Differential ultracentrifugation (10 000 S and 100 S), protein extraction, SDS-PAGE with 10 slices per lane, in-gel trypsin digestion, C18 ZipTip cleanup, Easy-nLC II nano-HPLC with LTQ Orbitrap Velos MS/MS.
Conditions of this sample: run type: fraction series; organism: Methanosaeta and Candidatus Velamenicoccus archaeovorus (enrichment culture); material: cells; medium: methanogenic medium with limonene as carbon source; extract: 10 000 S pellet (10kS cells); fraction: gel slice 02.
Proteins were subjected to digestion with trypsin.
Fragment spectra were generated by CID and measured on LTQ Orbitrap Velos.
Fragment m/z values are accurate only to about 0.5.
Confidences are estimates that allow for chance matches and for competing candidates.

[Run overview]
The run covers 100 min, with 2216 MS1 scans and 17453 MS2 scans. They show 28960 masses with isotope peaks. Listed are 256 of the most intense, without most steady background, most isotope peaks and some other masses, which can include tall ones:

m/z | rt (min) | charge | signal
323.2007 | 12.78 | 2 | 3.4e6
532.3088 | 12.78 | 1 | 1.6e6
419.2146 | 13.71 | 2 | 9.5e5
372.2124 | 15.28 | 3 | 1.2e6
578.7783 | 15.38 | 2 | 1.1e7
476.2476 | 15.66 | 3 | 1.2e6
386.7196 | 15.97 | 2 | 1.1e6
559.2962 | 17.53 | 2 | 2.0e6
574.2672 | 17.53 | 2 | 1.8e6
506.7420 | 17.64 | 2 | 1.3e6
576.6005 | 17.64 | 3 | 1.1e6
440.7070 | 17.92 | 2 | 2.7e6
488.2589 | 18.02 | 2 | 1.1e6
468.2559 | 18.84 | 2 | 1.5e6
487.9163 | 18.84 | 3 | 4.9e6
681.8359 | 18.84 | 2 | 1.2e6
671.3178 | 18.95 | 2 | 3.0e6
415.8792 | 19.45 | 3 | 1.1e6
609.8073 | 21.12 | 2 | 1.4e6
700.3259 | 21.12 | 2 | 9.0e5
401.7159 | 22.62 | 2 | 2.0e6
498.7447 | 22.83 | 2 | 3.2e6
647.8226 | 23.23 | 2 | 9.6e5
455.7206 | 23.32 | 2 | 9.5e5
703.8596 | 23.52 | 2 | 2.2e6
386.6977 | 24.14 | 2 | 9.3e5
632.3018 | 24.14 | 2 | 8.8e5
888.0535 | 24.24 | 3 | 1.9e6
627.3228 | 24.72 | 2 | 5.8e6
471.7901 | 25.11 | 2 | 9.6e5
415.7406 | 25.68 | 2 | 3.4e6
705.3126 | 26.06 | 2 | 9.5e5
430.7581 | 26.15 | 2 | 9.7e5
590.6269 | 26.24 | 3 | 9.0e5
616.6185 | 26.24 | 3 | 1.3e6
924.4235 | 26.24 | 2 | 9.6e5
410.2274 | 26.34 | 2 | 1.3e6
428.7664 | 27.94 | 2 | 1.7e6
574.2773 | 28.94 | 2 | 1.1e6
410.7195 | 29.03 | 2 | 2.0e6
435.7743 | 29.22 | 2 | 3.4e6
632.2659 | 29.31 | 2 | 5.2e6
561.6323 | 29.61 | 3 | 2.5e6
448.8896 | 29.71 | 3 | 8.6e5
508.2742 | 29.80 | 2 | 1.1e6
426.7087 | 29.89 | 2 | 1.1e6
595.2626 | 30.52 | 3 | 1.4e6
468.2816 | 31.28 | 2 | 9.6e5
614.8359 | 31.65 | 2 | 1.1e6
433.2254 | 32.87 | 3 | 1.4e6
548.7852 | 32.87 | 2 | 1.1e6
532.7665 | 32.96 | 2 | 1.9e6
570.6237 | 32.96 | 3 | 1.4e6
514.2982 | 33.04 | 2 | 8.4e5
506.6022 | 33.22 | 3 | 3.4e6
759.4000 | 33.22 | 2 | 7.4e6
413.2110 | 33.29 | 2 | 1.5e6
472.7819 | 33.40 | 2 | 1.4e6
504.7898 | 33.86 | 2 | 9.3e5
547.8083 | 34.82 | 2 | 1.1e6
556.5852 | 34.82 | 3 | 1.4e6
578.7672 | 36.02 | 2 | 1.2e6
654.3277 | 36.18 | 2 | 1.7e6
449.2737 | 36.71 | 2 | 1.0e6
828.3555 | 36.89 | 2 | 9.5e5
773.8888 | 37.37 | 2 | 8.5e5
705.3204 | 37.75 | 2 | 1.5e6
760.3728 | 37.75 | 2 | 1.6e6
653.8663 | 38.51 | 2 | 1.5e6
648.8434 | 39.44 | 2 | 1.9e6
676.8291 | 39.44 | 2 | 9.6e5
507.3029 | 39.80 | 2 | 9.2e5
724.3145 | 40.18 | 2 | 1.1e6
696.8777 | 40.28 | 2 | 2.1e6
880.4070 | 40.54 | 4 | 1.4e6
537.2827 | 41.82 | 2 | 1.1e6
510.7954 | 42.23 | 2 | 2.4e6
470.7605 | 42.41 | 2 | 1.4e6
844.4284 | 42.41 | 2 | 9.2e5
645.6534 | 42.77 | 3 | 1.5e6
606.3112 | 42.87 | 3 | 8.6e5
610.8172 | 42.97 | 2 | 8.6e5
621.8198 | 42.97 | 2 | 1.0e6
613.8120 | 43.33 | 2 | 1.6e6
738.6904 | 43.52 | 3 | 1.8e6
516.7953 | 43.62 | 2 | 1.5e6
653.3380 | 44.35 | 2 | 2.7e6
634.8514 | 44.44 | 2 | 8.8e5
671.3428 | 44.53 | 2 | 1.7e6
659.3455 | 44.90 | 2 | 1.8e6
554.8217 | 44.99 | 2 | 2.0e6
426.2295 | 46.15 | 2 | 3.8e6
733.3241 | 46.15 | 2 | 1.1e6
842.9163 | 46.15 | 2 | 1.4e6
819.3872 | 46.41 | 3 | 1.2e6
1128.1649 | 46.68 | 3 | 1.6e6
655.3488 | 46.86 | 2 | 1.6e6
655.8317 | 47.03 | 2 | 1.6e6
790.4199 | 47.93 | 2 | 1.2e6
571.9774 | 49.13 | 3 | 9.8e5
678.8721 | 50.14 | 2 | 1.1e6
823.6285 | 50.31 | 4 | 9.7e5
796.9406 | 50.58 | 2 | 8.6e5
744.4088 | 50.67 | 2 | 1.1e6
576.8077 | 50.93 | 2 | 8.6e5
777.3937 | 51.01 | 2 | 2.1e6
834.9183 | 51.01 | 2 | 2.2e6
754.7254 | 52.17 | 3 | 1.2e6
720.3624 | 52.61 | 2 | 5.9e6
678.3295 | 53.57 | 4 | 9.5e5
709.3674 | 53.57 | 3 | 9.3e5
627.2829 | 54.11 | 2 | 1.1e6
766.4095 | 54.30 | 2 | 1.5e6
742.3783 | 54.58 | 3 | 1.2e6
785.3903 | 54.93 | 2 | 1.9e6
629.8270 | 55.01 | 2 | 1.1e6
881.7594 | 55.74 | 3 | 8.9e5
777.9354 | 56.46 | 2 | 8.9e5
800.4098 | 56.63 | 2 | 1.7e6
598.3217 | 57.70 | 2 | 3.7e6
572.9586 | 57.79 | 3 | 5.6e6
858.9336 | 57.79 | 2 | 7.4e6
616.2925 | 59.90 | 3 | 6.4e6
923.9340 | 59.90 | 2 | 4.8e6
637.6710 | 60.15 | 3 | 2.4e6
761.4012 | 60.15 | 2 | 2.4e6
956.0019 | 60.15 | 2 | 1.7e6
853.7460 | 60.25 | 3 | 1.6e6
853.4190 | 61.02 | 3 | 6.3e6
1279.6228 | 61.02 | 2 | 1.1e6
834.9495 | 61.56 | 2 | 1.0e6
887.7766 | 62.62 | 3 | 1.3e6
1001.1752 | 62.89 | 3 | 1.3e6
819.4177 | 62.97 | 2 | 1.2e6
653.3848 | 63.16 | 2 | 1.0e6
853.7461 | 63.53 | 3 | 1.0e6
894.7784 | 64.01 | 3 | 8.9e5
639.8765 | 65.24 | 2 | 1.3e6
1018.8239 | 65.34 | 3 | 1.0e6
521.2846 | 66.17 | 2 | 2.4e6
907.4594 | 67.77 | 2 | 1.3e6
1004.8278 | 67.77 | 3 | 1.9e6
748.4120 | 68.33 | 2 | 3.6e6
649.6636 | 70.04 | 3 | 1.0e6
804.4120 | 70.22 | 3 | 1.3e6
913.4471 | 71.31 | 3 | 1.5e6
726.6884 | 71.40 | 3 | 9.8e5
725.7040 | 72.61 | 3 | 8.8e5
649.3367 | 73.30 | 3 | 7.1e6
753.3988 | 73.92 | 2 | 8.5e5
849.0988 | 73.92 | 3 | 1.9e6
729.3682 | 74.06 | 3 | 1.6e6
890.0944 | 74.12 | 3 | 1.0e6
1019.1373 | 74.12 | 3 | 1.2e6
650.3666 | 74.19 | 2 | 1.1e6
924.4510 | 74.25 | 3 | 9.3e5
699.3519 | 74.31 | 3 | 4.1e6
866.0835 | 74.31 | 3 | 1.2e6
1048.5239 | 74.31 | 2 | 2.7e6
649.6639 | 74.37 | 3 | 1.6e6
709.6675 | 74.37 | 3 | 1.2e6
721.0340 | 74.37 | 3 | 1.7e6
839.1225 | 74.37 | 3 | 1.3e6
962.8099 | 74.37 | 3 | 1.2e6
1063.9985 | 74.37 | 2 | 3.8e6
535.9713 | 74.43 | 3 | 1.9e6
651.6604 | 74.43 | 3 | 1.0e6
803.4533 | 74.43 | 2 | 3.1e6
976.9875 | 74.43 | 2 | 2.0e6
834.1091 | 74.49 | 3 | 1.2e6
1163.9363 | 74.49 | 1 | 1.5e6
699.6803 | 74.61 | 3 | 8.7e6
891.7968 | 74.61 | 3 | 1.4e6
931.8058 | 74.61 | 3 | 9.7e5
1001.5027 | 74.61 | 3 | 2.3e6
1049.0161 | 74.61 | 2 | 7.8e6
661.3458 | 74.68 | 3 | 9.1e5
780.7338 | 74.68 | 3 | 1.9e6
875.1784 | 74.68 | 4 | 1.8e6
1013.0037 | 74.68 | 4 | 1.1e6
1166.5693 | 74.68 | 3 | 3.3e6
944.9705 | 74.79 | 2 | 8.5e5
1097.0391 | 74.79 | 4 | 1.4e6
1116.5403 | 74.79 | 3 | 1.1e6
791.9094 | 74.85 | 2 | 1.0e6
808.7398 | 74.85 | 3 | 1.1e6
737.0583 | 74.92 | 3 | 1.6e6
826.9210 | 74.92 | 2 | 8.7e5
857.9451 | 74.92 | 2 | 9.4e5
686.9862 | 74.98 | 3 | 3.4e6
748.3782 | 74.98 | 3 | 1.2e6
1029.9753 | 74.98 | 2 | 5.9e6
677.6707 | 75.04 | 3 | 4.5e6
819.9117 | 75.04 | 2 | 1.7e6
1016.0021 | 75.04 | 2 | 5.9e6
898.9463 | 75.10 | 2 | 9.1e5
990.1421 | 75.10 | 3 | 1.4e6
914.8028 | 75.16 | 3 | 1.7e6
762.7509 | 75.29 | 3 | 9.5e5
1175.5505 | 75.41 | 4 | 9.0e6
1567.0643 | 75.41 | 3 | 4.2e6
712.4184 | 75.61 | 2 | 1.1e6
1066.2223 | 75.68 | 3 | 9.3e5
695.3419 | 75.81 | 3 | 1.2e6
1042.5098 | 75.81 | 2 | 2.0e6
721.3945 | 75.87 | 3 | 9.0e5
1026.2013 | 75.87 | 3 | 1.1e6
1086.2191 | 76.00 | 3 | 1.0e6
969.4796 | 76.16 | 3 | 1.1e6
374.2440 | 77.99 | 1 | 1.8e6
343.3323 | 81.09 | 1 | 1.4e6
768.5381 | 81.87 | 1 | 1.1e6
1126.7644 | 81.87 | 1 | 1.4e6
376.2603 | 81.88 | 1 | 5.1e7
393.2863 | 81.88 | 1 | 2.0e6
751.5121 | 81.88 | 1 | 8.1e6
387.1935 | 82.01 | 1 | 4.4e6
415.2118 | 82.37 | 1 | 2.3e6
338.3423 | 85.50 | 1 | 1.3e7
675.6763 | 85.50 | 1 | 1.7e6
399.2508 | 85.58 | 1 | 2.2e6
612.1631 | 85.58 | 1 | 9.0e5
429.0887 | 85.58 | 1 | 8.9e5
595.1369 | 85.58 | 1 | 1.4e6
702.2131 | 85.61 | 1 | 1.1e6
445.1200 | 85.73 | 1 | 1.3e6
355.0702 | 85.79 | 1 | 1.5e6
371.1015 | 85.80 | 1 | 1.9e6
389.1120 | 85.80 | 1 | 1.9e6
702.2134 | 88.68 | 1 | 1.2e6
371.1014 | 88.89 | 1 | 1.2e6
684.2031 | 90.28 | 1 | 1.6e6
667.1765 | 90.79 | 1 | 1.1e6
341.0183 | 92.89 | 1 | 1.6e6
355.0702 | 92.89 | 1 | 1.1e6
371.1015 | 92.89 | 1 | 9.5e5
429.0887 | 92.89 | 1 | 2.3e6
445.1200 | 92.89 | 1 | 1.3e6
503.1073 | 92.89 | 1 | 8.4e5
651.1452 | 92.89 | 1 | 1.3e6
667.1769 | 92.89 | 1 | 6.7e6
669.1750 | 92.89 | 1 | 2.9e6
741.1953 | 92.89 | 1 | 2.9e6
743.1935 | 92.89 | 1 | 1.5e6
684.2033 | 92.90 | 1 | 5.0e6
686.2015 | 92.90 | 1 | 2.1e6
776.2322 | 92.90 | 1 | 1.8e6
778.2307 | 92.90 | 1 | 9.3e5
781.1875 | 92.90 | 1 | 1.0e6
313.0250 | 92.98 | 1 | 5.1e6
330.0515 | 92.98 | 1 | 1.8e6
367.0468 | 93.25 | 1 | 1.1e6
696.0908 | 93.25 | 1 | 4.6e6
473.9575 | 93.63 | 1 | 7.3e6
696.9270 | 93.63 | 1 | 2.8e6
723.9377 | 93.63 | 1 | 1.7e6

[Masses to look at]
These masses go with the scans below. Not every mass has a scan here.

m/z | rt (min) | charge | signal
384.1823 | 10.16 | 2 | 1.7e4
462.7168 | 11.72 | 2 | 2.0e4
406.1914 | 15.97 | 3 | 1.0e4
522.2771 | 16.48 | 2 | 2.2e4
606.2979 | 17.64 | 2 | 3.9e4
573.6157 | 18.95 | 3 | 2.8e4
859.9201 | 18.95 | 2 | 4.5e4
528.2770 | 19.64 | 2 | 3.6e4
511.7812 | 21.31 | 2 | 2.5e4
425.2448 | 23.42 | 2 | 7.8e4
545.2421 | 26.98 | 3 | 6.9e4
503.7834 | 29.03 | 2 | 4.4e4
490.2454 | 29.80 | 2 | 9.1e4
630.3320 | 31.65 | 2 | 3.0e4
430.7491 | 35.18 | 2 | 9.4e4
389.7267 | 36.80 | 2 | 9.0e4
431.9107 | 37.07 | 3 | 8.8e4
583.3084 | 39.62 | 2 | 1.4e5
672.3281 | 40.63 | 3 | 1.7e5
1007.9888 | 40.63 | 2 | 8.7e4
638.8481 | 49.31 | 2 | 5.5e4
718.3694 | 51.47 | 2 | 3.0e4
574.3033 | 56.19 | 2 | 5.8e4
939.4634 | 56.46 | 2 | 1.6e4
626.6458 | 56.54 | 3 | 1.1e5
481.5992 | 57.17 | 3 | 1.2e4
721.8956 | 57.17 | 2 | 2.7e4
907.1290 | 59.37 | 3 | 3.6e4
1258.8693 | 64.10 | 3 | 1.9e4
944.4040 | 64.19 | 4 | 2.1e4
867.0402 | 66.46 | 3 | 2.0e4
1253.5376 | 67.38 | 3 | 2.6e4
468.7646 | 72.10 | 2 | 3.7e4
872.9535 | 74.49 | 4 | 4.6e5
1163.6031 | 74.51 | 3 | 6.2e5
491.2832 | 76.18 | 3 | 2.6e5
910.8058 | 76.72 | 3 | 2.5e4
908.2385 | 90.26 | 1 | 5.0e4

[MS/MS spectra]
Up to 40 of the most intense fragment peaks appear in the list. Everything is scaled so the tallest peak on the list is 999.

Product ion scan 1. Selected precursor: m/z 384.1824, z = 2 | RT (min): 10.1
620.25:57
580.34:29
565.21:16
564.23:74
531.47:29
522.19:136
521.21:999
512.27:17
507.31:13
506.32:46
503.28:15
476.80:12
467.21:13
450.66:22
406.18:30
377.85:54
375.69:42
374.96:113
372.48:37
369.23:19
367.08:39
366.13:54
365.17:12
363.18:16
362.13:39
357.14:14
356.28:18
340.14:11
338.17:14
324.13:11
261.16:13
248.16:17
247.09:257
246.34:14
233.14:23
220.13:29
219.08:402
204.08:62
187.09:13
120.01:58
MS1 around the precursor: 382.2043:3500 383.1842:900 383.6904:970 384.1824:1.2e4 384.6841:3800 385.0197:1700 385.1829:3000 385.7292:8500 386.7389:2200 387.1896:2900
Peptide call: FVDSDGK
Probability correct: 0.98
Other contenders: none in contention
Fragment matches: 204.08 y2; 219.08 a2; 247.09 b2; 362.13 b3; 374.96 parent-18^2+; 406.18 y4; 521.21 y5; 522.19 y5 isotope; 564.23 b5; 565.21 b5 isotope; 620.25 y6

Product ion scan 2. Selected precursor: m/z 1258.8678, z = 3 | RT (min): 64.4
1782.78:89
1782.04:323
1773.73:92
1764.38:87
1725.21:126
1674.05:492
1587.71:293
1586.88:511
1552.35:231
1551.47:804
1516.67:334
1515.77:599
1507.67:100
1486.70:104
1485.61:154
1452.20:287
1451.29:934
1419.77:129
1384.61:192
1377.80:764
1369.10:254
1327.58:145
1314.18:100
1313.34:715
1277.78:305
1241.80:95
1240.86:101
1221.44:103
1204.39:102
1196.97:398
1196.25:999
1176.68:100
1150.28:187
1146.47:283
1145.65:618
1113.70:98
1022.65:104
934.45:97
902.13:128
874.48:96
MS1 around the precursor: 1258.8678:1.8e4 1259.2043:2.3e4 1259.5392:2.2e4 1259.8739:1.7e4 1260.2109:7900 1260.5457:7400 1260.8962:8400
Peptide call: LVDTC(pam)AAEFEAYTPYYYSTYEM(ox)EDESRPDTK
Probability correct: 0.90
Other contenders: none in contention
Fragment matches: 874.48 b8; 1145.65 y18^2+; 1150.28 b10 or y28^3+; 1196.25 y19^2+; 1221.44 b11; 1277.78 y20^2+; 1313.34 y21^2+; 1377.80 y22^2+; 1384.61 b12; 1451.29 y23^2+; 1485.61 b13; 1486.70 b13 isotope; 1515.77 y24^2+ or y12; 1551.47 y25^2+; 1586.88 y26^2+; 1674.05 y27^2+; 1764.38 b29^2+; 1782.04 y29^2+

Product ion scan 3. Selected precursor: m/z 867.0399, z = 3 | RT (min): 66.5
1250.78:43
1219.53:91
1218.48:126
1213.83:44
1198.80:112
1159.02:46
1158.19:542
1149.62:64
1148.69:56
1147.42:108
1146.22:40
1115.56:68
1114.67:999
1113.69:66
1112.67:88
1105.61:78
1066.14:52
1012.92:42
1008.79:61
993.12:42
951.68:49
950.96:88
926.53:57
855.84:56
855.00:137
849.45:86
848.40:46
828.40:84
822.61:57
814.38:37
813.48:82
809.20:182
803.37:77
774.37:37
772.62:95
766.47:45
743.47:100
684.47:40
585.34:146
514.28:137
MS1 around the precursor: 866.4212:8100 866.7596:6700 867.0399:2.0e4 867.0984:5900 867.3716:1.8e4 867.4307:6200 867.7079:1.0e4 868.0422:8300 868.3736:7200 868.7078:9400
Peptide call: VGQSPDDGSLVSWMEYDYNHN(deam)GK
Probability correct: 0.70
Other contenders: VGQSPDDGSLVSWMEYDYN(deam)HNGK (confidence 0.10)
Positional isomers that this scan does not fully resolve.
Fragment matches under the best match: 743.47 y19^3+; 772.62 y20^3+ or y12^2+; 813.48 y13-18^2+; 822.61 y13^2+; 848.40 y7; 950.96 y16^2+; 1066.14 y18^2+; 1105.61 y19-18^2+; 1114.67 y19^2+; 1158.19 y20^2+; 1198.80 b21^2+; 1218.48 b22-17^2+ or b22-18^2+; 1250.78 y22^2+

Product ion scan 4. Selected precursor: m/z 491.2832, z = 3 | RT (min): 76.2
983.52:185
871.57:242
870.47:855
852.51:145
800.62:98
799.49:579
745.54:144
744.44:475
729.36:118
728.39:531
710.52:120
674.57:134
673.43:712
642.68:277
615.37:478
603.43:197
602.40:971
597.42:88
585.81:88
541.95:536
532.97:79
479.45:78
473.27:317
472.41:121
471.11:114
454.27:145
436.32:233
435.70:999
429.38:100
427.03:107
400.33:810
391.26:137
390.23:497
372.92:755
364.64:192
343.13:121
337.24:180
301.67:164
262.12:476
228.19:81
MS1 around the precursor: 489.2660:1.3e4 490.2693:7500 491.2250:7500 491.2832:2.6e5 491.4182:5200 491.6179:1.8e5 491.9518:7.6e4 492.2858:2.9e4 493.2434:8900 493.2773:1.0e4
Peptide call: TSLIEAIAALVQDK
Probability correct: 0.99
Other contenders: none in contention
Fragment matches: 262.12 y2; 301.67 y5^2+; 337.24 y6^2+; 364.64 b7^2+; 372.92 y7^2+; 390.23 y3; 391.26 y3 isotope; 400.33 b8^2+; 427.03 b9-18^2+; 429.38 y8^2+; 435.70 b9^2+; 532.97 b11-18^2+; 541.95 b11^2+; 585.81 y11^2+; 602.40 y5; 603.43 y5 isotope; 615.37 b6; 642.68 y12^2+; 673.43 y6; 674.57 y6 isotope; 728.39 b7; 729.36 b7 isotope; 744.44 y7; 745.54 y7 isotope; 799.49 b8; 800.62 b8 isotope; 852.51 b9-18; 870.47 b9; 871.57 b9 isotope; 983.52 b10

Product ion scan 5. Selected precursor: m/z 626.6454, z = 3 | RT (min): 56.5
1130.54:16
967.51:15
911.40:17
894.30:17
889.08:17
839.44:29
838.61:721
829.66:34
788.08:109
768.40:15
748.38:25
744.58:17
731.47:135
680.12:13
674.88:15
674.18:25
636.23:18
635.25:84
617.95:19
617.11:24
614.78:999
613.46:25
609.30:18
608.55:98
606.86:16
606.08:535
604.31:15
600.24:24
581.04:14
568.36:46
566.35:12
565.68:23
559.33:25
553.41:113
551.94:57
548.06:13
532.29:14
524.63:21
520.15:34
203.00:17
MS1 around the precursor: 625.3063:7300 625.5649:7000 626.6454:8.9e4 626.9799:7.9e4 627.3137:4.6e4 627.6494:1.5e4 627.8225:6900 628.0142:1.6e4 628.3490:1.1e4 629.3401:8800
Peptide call: TTTLNVLSHYIDESER
Probability correct: 0.99
Other contenders: none in contention
Fragment matches: 520.15 y4; 524.63 y8^2+; 553.41 y14-18^3+; 565.68 b10^2+; 568.36 y9^2+; 617.11 y5-18; 635.25 y5; 636.23 y5 isotope; 674.18 y11^2+; 731.47 y12^2+; 748.38 y6; 788.08 y13^2+ or b14^2+; 838.61 y14^2+; 967.51 b9; 1130.54 b10

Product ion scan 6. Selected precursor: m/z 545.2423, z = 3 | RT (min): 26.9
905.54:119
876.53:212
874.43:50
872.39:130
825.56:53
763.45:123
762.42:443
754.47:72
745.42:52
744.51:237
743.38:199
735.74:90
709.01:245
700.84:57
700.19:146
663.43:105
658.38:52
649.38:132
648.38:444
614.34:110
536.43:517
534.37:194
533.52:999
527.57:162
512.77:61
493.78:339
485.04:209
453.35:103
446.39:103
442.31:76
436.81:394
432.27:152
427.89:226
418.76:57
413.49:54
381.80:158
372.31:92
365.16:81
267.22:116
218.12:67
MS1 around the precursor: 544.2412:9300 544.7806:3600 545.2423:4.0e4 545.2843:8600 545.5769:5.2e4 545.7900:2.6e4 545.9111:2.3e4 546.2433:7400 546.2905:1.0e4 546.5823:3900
Peptide call: FHAEEEENDPAFAK
Probability correct: 0.99
Other contenders: none in contention
Fragment matches: 218.12 y2; 267.22 y5^2+ or b2-18; 365.16 y3; 372.31 b6^2+; 381.80 y7^2+; 427.89 b7-18^2+; 436.81 b7^2+; 446.39 y8^2+; 493.78 b8^2+; 533.52 y5; 534.37 y5 isotope; 614.34 b5; 648.38 y6; 649.38 y6 isotope; 709.01 b12^2+; 743.38 b6; 744.51 b13^2+; 762.42 y7; 763.45 y7 isotope; 872.39 b7; 874.43 y8-17

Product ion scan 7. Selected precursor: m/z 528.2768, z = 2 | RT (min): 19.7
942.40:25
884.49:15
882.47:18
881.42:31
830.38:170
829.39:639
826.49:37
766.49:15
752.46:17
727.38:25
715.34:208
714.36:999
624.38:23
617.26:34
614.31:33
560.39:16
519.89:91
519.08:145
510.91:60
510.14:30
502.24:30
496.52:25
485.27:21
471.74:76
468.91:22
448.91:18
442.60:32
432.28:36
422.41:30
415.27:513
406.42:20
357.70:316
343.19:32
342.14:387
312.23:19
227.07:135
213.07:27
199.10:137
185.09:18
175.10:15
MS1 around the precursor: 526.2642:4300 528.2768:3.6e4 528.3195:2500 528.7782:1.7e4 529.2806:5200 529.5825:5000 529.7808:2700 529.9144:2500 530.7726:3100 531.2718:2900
Peptide call: ILDPGQQER
Probability correct: 0.99
Other contenders: none in contention
Fragment matches: 175.10 y1; 199.10 a2; 227.07 b2; 342.14 b3; 357.70 y6^2+; 415.27 y7^2+; 432.28 y3; 471.74 y8^2+; 519.08 parent-18^2+; 617.26 y5; 624.38 b6; 714.36 y6; 715.34 y6 isotope; 752.46 b7; 829.39 y7; 830.38 y7 isotope; 881.42 b8; 882.47 b8 isotope; 942.40 y8

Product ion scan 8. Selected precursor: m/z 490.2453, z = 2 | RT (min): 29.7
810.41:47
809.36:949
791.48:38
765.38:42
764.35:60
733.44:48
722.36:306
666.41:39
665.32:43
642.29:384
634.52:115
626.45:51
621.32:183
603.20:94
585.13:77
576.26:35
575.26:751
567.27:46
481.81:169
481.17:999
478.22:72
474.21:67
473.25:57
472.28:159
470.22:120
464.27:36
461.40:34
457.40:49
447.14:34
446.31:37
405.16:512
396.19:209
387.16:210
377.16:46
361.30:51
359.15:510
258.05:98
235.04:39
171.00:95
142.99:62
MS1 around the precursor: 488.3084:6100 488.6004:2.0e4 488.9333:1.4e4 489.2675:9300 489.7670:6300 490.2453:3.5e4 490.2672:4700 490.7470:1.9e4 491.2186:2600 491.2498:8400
Peptide call: GISFSEPSR
Probability correct: 0.99
Other contenders: none in contention
Fragment matches: 142.99 a2; 171.00 b2; 258.05 b3; 359.15 y3; 377.16 a4; 387.16 b4-18; 396.19 y7-18^2+; 405.16 b4; 464.27 a5; 470.22 y4-18; 474.21 b5-18; 481.17 parent-18^2+; 575.26 y5; 576.26 y5 isotope; 603.20 b6-18; 621.32 b6; 722.36 y6; 791.48 y7-18; 809.36 y7; 810.41 y7 isotope

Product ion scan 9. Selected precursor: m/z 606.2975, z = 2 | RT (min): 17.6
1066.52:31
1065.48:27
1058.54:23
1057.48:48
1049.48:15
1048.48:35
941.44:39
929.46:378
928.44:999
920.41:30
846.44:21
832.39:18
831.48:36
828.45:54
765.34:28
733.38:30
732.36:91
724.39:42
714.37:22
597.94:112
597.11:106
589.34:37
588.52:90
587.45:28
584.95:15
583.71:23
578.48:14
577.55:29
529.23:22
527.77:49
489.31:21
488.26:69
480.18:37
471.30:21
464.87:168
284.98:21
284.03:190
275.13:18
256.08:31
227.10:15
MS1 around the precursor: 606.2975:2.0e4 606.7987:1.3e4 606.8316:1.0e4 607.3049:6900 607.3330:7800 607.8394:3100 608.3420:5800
Peptide call: GPEPVEDNVQK
Probability correct: 0.99
Other contenders: none in contention
Fragment matches: 256.08 a3; 275.13 y2; 284.03 b3; 464.87 y8^2+; 471.30 y4-17; 480.18 b5; 488.26 y4; 489.31 y4 isotope; 529.23 y9^2+; 597.11 parent-18^2+; 714.37 y6-18; 724.39 b7; 732.36 y6; 733.38 y6 isotope; 831.48 y7; 832.39 y7 isotope; 920.41 b9-17; 928.44 y8; 929.46 y8 isotope; 1048.48 b10-17; 1049.48 b10-17 isotope; 1057.48 y9; 1058.54 y9 isotope; 1065.48 b10

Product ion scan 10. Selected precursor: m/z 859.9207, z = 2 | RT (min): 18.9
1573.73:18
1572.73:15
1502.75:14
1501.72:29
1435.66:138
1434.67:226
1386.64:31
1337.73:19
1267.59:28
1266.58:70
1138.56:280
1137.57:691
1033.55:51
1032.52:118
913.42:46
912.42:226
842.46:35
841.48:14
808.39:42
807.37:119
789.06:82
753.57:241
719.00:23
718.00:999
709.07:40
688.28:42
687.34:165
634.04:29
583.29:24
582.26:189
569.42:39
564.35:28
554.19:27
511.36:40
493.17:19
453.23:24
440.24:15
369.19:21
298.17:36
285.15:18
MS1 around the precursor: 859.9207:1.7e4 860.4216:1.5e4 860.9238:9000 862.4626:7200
Peptide call: AAAAPAEPQPQPQEDAK
Probability correct: 0.99
Other contenders: none in contention
Fragment matches: 285.15 b4; 453.23 b6; 554.19 a7; 564.35 b7-18; 569.42 y10^2+; 582.26 b7; 583.29 b7 isotope; 634.04 y11^2+; 687.34 y6; 688.28 y6 isotope; 718.00 y13^2+; 753.57 y14^2+; 789.06 y15^2+; 807.37 b9; 808.39 b9 isotope; 912.42 y8; 913.42 y8 isotope; 1032.52 b11; 1033.55 b11 isotope; 1137.57 y10; 1138.56 y10 isotope; 1266.58 y11; 1267.59 y11 isotope; 1386.64 b14; 1434.67 y13; 1435.66 y13 isotope; 1501.72 b15; 1502.75 b15 isotope; 1572.73 b16; 1573.73 b16 isotope

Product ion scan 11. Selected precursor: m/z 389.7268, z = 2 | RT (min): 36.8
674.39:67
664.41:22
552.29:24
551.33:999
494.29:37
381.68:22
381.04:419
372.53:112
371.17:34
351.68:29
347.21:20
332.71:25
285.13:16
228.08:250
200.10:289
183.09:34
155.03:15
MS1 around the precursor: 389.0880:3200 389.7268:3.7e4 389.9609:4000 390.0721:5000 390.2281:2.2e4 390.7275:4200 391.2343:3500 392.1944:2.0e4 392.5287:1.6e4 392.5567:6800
Peptide call: NIGFSIK
Probability correct: 0.99
Other contenders: none in contention
Fragment matches: 200.10 a2; 228.08 b2; 285.13 b3; 332.71 y6^2+; 347.21 y3; 381.04 parent-18^2+; 494.29 y4; 551.33 y5; 552.29 y5 isotope; 664.41 y6

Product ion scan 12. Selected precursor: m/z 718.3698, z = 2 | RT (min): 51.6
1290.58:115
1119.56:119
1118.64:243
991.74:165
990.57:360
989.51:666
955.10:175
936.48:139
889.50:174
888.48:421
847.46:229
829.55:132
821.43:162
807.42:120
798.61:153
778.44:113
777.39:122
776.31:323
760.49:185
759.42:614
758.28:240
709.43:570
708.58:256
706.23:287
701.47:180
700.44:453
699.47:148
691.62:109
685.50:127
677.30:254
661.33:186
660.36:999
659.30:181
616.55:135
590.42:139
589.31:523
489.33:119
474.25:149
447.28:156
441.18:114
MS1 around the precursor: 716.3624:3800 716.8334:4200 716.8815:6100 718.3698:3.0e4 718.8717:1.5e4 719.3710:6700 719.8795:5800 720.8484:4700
Peptide call: FGLETEVAN(deam)DVIK
Probability correct: 0.98
Other contenders: none in contention
Fragment matches: 447.28 b4; 474.25 y4; 589.31 y5; 590.42 y5 isotope; 616.55 y11^2+; 659.30 b6-18; 660.36 y6; 661.33 y6 isotope; 677.30 b6; 709.43 parent-18^2+; 758.28 b7-18; 759.42 y7; 760.49 y7 isotope; 776.31 b7; 777.39 b7 isotope; 847.46 b8; 888.48 y8; 889.50 y8 isotope; 989.51 y9; 990.57 y9 isotope; 1118.64 y10; 1119.56 y10 isotope

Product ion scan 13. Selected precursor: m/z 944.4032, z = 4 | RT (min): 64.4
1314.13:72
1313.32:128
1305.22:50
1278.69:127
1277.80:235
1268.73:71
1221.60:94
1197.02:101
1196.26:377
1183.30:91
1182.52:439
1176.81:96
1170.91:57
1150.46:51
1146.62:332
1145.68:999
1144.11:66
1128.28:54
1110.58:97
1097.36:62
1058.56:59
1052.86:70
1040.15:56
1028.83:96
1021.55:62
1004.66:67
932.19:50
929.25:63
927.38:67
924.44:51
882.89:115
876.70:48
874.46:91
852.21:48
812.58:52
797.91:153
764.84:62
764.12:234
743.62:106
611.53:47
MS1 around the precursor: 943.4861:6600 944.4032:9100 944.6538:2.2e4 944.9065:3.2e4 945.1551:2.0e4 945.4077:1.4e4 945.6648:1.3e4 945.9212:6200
Same neutral mass as scan 2, at another charge and at about the same time. Shared peaks include that scan's b8, b11, y18^2+, y19^2+, y20^2+ and y21^2+.
Peptide call: LVDTC(pam)AAEFEAYTPYYYSTYEM(ox)EDESRPDTK
Probability correct: 0.90
Other contenders: none in contention
Fragment matches: 743.62 b13^2+; 764.12 y18^3+; 797.91 y19^3+; 874.46 b8; 1021.55 b9; 1145.68 y18^2+; 1150.46 b10; 1196.26 y19^2+; 1221.60 b11; 1277.80 y20^2+; 1313.32 y21^2+

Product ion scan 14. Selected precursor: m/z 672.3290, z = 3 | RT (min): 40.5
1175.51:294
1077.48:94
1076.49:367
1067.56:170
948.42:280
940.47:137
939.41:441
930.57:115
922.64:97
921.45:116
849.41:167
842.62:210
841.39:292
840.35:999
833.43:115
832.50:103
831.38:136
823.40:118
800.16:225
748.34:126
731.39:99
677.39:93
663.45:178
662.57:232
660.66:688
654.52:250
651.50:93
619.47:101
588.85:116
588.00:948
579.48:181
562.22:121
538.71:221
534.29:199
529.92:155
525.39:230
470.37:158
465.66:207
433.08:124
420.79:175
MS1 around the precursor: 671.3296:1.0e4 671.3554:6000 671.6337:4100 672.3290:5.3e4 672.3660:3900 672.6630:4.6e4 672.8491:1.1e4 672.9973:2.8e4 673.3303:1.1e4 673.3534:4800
Peptide call: LGYGANTATVQVYDETGQK
Probability correct: 0.99
Other contenders: none in contention
Fragment matches: 420.79 y7^2+; 433.08 y4; 465.66 b10-18^2+; 470.37 y8^2+; 525.39 y9-18^2+; 529.92 b11-18^2+; 534.29 y9^2+; 538.71 b11^2+; 562.22 y5; 579.48 b12-18^2+; 588.00 b12^2+; 660.66 b13-18^2+ or y12-18^2+; 677.39 b7 or y6; 748.34 b8; 831.38 b9-18; 840.35 y7; 849.41 b9; 921.45 y8-18; 939.41 y8; 940.47 y8 isotope; 948.42 b10; 1067.56 y9; 1076.49 b11; 1077.48 b11 isotope; 1175.51 b12

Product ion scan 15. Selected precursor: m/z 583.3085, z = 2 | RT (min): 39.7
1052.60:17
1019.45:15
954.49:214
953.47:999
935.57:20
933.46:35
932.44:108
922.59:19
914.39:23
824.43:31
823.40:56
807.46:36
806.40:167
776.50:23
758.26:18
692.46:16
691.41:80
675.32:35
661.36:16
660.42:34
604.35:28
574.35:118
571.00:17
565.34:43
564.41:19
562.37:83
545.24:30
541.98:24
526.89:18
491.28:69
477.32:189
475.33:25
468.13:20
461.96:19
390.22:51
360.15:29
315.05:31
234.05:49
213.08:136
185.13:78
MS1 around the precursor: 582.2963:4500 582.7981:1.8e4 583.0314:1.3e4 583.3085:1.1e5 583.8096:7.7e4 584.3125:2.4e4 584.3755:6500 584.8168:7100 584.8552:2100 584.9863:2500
Peptide call: LVFDEATGVSK
Probability correct: 0.99
Other contenders: none in contention
Fragment matches: 185.13 a2; 213.08 b2; 234.05 y2; 315.05 y3-18; 360.15 b3; 390.22 y4; 475.33 b4; 477.32 y9^2+; 491.28 y5; 545.24 y6-17; 562.37 y6; 574.35 parent-18^2+; 604.35 b5; 675.32 b6; 691.41 y7; 692.46 y7 isotope; 776.50 b7; 806.40 y8; 807.46 y8 isotope; 914.39 b9-18; 932.44 b9; 933.46 b9 isotope; 935.57 y9-18; 953.47 y9; 954.49 y9 isotope; 1019.45 b10

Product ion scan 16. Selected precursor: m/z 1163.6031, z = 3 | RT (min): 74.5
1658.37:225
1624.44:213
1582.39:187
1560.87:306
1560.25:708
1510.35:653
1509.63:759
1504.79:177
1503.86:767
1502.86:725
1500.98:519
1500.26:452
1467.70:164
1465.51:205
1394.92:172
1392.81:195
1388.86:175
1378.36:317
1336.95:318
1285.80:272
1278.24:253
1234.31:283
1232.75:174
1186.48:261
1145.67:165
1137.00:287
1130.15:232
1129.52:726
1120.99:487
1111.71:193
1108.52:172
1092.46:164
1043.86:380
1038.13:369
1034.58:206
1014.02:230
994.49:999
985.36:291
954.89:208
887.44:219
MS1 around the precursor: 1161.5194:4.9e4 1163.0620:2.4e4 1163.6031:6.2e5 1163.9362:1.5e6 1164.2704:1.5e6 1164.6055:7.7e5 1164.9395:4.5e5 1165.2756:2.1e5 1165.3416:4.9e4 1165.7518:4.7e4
Peptide call: NIVFSGAETSILGNVPTATDLGGGPTEFGTLTPVR
Probability correct: 0.60
Other contenders: none in contention
Fragment matches: 994.49 b20^2+ or y20^2+; 1034.58 y21-18^2+; 1043.86 y21^2+; 1108.52 b23^2+; 1129.52 y23^2+; 1137.00 b24^2+; 1232.75 b12; 1285.80 y26^2+; 1388.86 y14; 1500.26 b31-18^2+; 1502.86 b15; 1503.86 b15 isotope; 1509.63 b31^2+; 1560.25 b32^2+

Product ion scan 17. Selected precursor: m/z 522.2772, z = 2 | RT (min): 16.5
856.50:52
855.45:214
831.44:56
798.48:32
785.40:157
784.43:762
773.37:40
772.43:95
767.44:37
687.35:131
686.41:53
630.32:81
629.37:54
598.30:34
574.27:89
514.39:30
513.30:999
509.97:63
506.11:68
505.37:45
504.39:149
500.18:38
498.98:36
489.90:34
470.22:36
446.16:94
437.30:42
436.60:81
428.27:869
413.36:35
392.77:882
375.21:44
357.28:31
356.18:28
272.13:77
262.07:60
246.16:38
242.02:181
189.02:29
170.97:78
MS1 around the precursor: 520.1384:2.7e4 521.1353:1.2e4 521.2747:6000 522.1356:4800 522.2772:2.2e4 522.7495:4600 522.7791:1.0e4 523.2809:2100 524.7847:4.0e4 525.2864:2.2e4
Peptide call: STAPLQAEAR
Probability correct: 0.99
Other contenders: none in contention
Fragment matches: 170.97 b2-18; 189.02 b2; 242.02 b3-18; 246.16 y2; 375.21 y3; 392.77 y7^2+; 428.27 y8^2+; 446.16 y4; 470.22 b5; 513.30 parent-18^2+; 574.27 y5; 598.30 b6; 687.35 y6; 767.44 y7-17; 784.43 y7; 785.40 y7 isotope; 798.48 b8; 855.45 y8; 856.50 y8 isotope

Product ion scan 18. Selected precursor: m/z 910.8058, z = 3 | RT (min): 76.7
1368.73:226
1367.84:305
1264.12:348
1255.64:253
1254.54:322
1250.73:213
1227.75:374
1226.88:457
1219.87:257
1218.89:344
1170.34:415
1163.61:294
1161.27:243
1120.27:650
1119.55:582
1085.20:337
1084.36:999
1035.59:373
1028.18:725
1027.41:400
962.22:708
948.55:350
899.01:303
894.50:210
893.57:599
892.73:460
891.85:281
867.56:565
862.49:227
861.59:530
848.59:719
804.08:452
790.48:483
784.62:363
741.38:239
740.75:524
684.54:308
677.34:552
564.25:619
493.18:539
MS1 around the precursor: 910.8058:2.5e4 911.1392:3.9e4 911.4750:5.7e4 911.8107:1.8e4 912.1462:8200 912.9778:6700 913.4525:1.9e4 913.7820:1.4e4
Peptide call: IYGGSQSYVLDAILSGASSALLATMGGK
Probability correct: 0.90
Other contenders: none in contention
Fragment matches: 493.18 y5; 564.25 y6; 677.34 y7; 740.75 b14^2+; 784.62 b15^2+; 790.48 y8; 804.08 b16-18^2+; 848.59 b17^2+; 861.59 y9; 862.49 y9 isotope; 891.85 b18^2+; 948.55 y10; 962.22 b20-18^2+; 1027.41 b21^2+; 1035.59 y11; 1084.36 b22^2+; 1119.55 b23^2+; 1161.27 b24-18^2+; 1163.61 y13; 1170.34 b24^2+; 1250.73 y14; 1254.54 b12; 1255.64 b12 isotope; 1264.12 b26^2+; 1367.84 b13; 1368.73 b13 isotope

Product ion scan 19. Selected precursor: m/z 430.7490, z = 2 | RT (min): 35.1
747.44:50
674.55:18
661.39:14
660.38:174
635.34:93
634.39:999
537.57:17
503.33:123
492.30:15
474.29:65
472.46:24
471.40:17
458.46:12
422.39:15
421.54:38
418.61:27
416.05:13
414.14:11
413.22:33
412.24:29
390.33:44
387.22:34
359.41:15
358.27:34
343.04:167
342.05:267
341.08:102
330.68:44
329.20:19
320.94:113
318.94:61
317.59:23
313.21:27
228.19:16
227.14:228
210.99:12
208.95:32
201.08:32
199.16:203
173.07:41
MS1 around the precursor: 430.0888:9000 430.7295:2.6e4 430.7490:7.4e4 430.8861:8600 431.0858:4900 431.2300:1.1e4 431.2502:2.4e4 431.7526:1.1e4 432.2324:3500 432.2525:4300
Peptide call: LLMIQDK
Probability correct: 0.98
Other contenders: none in contention
Fragment matches: 199.16 a2; 227.14 b2; 358.27 b3; 390.33 y3; 503.33 y4; 634.39 y5; 635.34 y5 isotope; 747.44 y6

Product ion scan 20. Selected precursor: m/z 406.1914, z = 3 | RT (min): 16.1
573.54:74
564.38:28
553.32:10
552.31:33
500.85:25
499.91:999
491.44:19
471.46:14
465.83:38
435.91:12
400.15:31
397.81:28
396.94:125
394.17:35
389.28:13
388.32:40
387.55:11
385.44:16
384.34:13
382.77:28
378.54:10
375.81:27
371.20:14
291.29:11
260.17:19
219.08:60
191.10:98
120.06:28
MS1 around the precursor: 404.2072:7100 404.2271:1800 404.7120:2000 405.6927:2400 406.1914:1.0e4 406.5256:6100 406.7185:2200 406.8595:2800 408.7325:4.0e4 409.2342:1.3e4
Peptide call: AFGAENHEVDK
Probability correct: 0.90
Other contenders: none in contention
Fragment matches: 120.06 imm F; 191.10 a2; 219.08 b2; 499.91 y9^2+; 564.38 y10-18^2+; 573.54 y10^2+

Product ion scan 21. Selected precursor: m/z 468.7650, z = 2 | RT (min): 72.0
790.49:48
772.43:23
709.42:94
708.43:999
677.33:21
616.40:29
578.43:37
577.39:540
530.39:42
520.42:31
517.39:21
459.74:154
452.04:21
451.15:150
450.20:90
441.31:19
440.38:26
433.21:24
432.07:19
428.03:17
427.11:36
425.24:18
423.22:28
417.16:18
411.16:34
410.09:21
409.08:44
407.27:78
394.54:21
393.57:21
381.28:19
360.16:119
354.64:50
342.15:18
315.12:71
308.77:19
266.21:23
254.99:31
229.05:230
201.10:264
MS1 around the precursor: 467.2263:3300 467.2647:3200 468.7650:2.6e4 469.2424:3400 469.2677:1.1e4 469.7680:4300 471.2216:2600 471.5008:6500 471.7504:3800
Peptide call: DLMGLFIK
Probability correct: 0.99
Other contenders: none in contention
Fragment matches: 201.10 a2; 229.05 b2; 342.15 b3-18; 360.16 b3; 407.27 y3; 417.16 b4; 459.74 parent-18^2+; 520.42 y4; 530.39 b5; 577.39 y5; 578.43 y5 isotope; 677.33 b6; 708.43 y6; 709.42 y6 isotope; 772.43 b7-18; 790.49 b7

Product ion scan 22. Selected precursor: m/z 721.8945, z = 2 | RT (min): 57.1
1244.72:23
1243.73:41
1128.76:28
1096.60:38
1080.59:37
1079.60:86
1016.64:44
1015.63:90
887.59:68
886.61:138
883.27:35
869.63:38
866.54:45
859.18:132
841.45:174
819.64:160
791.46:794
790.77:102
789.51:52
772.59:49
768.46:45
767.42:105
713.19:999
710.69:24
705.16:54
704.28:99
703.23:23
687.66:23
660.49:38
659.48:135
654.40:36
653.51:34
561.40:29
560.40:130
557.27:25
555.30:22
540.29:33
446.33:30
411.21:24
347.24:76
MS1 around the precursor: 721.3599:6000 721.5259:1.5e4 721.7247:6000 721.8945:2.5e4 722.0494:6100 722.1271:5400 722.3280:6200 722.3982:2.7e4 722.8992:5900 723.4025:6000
Peptide call: QADLENLVNVSIK
Probability correct: 0.99
Other contenders: none in contention
Fragment matches: 347.24 y3; 411.21 b4-17; 446.33 y4; 540.29 b5-17; 557.27 b5; 560.40 y5; 561.40 y5 isotope; 654.40 b6-17; 659.48 y6; 660.49 y6 isotope; 713.19 parent-18^2+; 767.42 b7-17; 768.46 b7-17 isotope; 772.59 y7; 866.54 b8-17; 869.63 y8-17; 886.61 y8; 887.59 y8 isotope; 1015.63 y9; 1016.64 y9 isotope; 1079.60 b10-17; 1080.59 b10-17 isotope; 1096.60 b10; 1128.76 y10; 1243.73 y11; 1244.72 y11 isotope

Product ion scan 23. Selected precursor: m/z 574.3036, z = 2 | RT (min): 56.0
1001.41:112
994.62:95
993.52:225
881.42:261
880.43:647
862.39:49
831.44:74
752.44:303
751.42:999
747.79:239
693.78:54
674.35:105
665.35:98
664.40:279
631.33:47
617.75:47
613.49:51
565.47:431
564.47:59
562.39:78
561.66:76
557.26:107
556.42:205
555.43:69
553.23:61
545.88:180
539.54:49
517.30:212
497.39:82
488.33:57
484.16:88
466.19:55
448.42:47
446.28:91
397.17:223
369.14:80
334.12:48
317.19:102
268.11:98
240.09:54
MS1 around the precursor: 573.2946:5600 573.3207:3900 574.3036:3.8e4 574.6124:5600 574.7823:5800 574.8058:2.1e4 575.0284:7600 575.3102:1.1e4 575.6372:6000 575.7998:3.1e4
Peptide call: GPLESFAEGLK
Probability correct: 0.99
Other contenders: none in contention
Fragment matches: 240.09 a3; 268.11 b3; 317.19 y3; 369.14 a4; 397.17 b4; 446.28 y4; 466.19 b5-18; 484.16 b5; 488.33 y9-18^2+; 497.39 y9^2+; 517.30 y5; 545.88 y10^2+; 565.47 parent-18^2+; 631.33 b6; 664.40 y6; 665.35 y6 isotope; 674.35 a7; 751.42 y7; 752.44 y7 isotope; 831.44 b8; 862.39 y8-18; 880.43 y8; 881.42 y8 isotope; 993.52 y9; 994.62 y9 isotope; 1001.41 b10

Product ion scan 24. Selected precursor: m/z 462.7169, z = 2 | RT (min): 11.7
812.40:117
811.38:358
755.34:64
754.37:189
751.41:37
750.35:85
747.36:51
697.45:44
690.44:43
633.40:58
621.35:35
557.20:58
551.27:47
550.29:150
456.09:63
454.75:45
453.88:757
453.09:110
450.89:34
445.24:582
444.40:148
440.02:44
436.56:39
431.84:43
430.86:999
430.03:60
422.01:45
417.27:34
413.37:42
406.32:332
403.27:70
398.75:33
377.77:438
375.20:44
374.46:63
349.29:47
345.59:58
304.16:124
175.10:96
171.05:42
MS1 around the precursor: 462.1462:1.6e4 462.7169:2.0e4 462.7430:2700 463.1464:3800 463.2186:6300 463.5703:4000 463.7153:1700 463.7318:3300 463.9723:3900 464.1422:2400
Peptide call: LGGM(ox)M(ox)VER
Probability correct: 0.99
Other contenders: none in contention
Fragment matches: 171.05 b2; 175.10 y1; 304.16 y2; 349.29 y5^2+; 375.20 b4; 377.77 y6^2+; 403.27 y3; 406.32 y7^2+; 453.88 parent-18^2+; 550.29 y4; 551.27 y4 isotope; 621.35 b6; 697.45 y5; 750.35 b7; 751.41 b7 isotope; 754.37 y6; 755.34 y6 isotope; 811.38 y7; 812.40 y7 isotope

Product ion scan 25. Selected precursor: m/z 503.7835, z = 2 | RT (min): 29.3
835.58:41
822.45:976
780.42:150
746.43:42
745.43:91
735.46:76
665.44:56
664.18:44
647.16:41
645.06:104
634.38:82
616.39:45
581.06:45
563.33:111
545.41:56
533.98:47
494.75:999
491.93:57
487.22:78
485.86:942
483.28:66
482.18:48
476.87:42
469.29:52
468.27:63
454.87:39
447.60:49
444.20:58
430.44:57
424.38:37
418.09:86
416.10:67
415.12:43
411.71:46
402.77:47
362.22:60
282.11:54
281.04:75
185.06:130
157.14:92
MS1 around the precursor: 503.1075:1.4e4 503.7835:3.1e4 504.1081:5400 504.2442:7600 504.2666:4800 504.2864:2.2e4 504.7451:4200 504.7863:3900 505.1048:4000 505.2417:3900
Peptide call: AISTATIMAK
Probability correct: 0.99
Other contenders: none in contention
Fragment matches: 157.14 a2; 185.06 b2; 411.71 y8^2+; 468.27 y9^2+; 494.75 parent-18^2+; 563.33 y5; 616.39 y6-18; 634.38 y6; 735.46 y7; 822.45 y8

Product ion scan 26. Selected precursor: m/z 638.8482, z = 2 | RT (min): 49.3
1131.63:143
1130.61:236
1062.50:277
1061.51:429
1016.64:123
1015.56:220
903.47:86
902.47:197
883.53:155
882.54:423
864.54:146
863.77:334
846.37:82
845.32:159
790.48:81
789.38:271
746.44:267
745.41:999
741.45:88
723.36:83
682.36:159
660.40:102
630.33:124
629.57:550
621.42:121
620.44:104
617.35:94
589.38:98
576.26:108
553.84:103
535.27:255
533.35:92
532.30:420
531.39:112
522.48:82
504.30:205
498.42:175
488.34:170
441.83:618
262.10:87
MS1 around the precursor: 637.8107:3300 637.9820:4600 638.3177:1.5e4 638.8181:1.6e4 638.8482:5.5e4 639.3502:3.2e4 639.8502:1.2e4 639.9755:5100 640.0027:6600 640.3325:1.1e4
Peptide call: (pyro)-QGIIHGAELLDK
Probability correct: 0.99
Other contenders: none in contention
Fragment matches: 262.10 y2; 441.83 y8^2+; 488.34 y4; 498.42 y9^2+; 504.30 a5; 532.30 b5; 533.35 b5 isotope; 589.38 b6; 617.35 y5; 629.57 parent-18^2+; 660.40 b7; 745.41 y7; 746.44 y7 isotope; 789.38 b8; 790.48 b8 isotope; 882.54 y8; 883.53 y8 isotope; 902.47 b9; 903.47 b9 isotope; 1015.56 b10; 1016.64 b10 isotope; 1130.61 b11; 1131.63 b11 isotope

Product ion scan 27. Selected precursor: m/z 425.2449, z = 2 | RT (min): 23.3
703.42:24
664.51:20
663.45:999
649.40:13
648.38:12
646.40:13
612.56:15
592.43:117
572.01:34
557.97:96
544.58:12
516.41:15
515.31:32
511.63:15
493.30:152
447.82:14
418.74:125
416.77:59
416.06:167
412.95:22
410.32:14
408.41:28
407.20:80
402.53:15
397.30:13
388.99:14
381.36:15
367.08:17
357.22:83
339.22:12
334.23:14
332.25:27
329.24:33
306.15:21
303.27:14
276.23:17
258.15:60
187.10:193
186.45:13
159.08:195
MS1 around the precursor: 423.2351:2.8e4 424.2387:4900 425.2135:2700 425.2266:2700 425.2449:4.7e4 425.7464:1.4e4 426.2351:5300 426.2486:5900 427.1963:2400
Peptide call: SVAVAFQK
Probability correct: 0.99
Other contenders: none in contention
Fragment matches: 159.08 a2; 187.10 b2; 329.24 a4; 332.25 y6^2+; 357.22 b4; 416.06 parent-18^2+; 493.30 y4; 592.43 y5; 663.45 y6; 664.51 y6 isotope; 703.42 b7

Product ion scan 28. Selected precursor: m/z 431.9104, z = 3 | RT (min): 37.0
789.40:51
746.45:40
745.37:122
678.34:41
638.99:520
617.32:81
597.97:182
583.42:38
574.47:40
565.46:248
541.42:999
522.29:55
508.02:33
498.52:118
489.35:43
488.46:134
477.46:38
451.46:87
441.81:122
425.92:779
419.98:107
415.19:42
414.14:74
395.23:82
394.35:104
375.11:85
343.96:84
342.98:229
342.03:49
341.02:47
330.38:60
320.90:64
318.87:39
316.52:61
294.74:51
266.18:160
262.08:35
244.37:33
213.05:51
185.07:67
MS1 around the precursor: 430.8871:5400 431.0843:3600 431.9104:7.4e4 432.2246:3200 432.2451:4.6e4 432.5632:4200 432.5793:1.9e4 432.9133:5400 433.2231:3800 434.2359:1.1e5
Against scan 26, this peptide measures about 17.03 Da heavier. Recurring here: scan 26's y2, y4, y5, y7, y8^2+ and y9^2+.
Peptide call: QGIIHGAELLDK
Probability correct: 0.99
Other contenders: none in contention
Fragment matches: 262.08 y2; 375.11 y3; 425.92 parent-18^3+; 441.81 y8^2+; 451.46 b9-18^2+; 488.46 y4; 489.35 y4 isotope; 498.52 y9^2+; 565.46 b11-18^2+; 583.42 y11^2+; 617.32 y5; 745.37 y7; 746.45 y7 isotope; 789.40 b8-17

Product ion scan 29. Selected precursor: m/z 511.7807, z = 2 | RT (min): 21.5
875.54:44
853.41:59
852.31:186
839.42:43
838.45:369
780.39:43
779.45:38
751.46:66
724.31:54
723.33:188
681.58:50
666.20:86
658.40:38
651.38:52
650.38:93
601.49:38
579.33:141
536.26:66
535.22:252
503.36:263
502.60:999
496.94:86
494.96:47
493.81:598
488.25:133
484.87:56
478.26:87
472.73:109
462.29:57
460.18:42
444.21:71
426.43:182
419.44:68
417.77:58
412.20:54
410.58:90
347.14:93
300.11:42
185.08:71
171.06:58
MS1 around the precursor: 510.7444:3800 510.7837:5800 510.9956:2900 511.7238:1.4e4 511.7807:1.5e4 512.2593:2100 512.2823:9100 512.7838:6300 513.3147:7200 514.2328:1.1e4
Against scan 25, the neutral mass is about 15.99 Da heavier. Shared peaks include that scan's b2. Moved by the same mass: that scan's y5 to 579.33, y6 to 650.38, y7 to 751.46, y8 to 838.45.
Peptide call: AISTATIM(ox)AK
Probability correct: 0.99
Other contenders: none in contention
Fragment matches: 185.08 b2; 347.14 y3-18; 444.21 b5; 460.18 y4-18; 478.26 y4; 502.60 parent-18^2+; 579.33 y5; 650.38 y6; 651.38 y6 isotope; 658.40 b7; 751.46 y7; 838.45 y8; 839.42 y8 isotope

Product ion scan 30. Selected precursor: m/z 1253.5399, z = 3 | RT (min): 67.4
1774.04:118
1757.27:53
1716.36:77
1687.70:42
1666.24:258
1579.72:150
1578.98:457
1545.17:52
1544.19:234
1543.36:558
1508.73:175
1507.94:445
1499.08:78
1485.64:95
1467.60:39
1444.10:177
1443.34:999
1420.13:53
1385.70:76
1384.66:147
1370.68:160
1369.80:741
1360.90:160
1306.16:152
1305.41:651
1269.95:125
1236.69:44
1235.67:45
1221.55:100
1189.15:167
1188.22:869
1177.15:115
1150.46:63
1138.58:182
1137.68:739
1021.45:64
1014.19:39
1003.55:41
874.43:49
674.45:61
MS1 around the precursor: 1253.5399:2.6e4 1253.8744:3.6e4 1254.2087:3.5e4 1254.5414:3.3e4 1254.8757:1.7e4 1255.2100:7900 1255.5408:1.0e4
Against scan 2, this peptide measures about 15.98 Da lighter. The peaks in common include that scan's b8, b11, b12 and b13. Moved by the same mass, divided by the ion's charge: scan 2's y18^2+ to 1137.68, y19^2+ to 1188.22, y20^2+ to 1269.95, y21^2+ to 1305.41, y22^2+ to 1369.80.
Peptide call: LVDTC(pam)AAEFEAYTPYYYSTYEMEDESRPDTK
Probability correct: 0.90
Other contenders: none in contention
Fragment matches: 674.45 b6; 874.43 b8; 1003.55 b9-18; 1021.45 b9; 1137.68 y18^2+; 1150.46 b10; 1177.15 y29-18^3+ or y29-17^3+; 1188.22 y19^2+; 1221.55 b11; 1269.95 y20^2+; 1305.41 y21^2+; 1360.90 y22-18^2+ or y22-17^2+; 1369.80 y22^2+; 1384.66 b12; 1385.70 b12 isotope; 1443.34 y23^2+; 1467.60 b13-18; 1485.64 b13; 1507.94 y24^2+; 1543.36 y25^2+; 1578.98 y26^2+; 1687.70 y14; 1716.36 y28^2+; 1774.04 y29^2+

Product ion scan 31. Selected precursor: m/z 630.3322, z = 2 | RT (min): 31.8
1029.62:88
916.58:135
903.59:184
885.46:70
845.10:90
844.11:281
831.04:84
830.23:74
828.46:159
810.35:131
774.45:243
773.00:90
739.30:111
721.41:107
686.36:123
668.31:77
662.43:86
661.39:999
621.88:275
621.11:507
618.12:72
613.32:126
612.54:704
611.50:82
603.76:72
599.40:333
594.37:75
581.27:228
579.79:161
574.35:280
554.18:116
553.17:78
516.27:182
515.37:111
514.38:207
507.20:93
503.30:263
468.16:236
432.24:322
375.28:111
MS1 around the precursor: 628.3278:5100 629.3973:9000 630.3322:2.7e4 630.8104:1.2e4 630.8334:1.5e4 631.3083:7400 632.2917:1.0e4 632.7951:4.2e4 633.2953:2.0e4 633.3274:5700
Peptide call: EVQEISAAGSLR
Probability correct: 0.99
Other contenders: none in contention
Fragment matches: 375.28 y3; 432.24 y4; 468.16 b4-18; 503.30 y5; 516.27 y10^2+; 574.35 y6; 581.27 b5-18; 599.40 b5; 621.11 parent-18^2+; 661.39 y7; 662.43 y7 isotope; 668.31 b6-18; 686.36 b6; 739.30 b7-18; 774.45 y8; 810.35 b8-18; 828.46 b8; 903.59 y9

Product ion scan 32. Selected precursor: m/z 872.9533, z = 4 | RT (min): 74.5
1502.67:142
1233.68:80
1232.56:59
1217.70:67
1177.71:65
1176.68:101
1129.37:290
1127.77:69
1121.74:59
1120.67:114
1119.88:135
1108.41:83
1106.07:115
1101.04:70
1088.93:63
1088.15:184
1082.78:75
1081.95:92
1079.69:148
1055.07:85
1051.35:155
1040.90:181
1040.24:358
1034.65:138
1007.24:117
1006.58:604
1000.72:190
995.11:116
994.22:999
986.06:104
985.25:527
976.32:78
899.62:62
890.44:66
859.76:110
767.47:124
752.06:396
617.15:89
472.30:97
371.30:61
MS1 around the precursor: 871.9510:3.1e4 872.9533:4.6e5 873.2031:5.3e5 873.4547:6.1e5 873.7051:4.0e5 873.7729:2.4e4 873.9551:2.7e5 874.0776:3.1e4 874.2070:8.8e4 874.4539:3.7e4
Peptide call: NIVFSGAETSILGNVPTATDLGGGPTEFGTLTPVR
Probability correct: 0.90
Other contenders: none in contention
Fragment matches: 371.30 y3; 472.30 y4; 617.15 b12^2+; 859.76 y17^2+; 890.44 y8; 994.22 y20^2+; 1006.58 b10; 1034.65 y21-18^2+; 1051.35 b21^2+; 1079.69 b22^2+; 1101.04 y22^2+; 1108.41 b23^2+; 1127.77 b24-18^2+; 1129.37 y23^2+; 1217.70 y11; 1232.56 b12; 1502.67 b15

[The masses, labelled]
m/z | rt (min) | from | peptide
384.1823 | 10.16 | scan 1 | FVDSDGK
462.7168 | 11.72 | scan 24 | LGGM(ox)M(ox)VER
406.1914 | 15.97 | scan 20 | AFGAENHEVDK
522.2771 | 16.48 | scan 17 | STAPLQAEAR
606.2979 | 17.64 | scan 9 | GPEPVEDNVQK
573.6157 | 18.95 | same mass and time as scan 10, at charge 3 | AAAAPAEPQPQPQEDAK
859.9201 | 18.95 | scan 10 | AAAAPAEPQPQPQEDAK
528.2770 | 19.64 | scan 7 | ILDPGQQER
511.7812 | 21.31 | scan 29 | AISTATIM(ox)AK
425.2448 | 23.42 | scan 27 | SVAVAFQK
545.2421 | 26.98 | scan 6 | FHAEEEENDPAFAK
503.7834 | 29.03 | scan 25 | AISTATIMAK
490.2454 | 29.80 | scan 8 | GISFSEPSR
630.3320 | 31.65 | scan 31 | EVQEISAAGSLR
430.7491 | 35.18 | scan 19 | LLMIQDK
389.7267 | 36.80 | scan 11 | NIGFSIK
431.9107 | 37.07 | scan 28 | QGIIHGAELLDK
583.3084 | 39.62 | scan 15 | LVFDEATGVSK
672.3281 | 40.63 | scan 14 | LGYGANTATVQVYDETGQK
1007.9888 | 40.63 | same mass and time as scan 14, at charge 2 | LGYGANTATVQVYDETGQK
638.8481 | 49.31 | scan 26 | (pyro)-QGIIHGAELLDK
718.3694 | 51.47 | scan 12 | FGLETEVAN(deam)DVIK
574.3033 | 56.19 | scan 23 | GPLESFAEGLK
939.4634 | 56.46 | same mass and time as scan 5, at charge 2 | TTTLNVLSHYIDESER
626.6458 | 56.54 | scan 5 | TTTLNVLSHYIDESER
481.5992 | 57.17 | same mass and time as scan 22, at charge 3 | QADLENLVNVSIK
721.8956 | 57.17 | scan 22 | QADLENLVNVSIK
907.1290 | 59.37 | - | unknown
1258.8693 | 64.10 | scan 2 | LVDTC(pam)AAEFEAYTPYYYSTYEM(ox)EDESRPDTK
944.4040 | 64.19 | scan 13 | LVDTC(pam)AAEFEAYTPYYYSTYEM(ox)EDESRPDTK
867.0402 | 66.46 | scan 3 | VGQSPDDGSLVSWMEYDYNHN(deam)GK (uncertain)
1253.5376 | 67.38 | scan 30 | LVDTC(pam)AAEFEAYTPYYYSTYEMEDESRPDTK
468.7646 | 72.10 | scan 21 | DLMGLFIK
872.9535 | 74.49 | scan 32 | NIVFSGAETSILGNVPTATDLGGGPTEFGTLTPVR
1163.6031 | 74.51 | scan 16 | NIVFSGAETSILGNVPTATDLGGGPTEFGTLTPVR (uncertain)
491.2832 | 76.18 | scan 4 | TSLIEAIAALVQDK
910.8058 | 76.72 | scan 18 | IYGGSQSYVLDAILSGASSALLATMGGK
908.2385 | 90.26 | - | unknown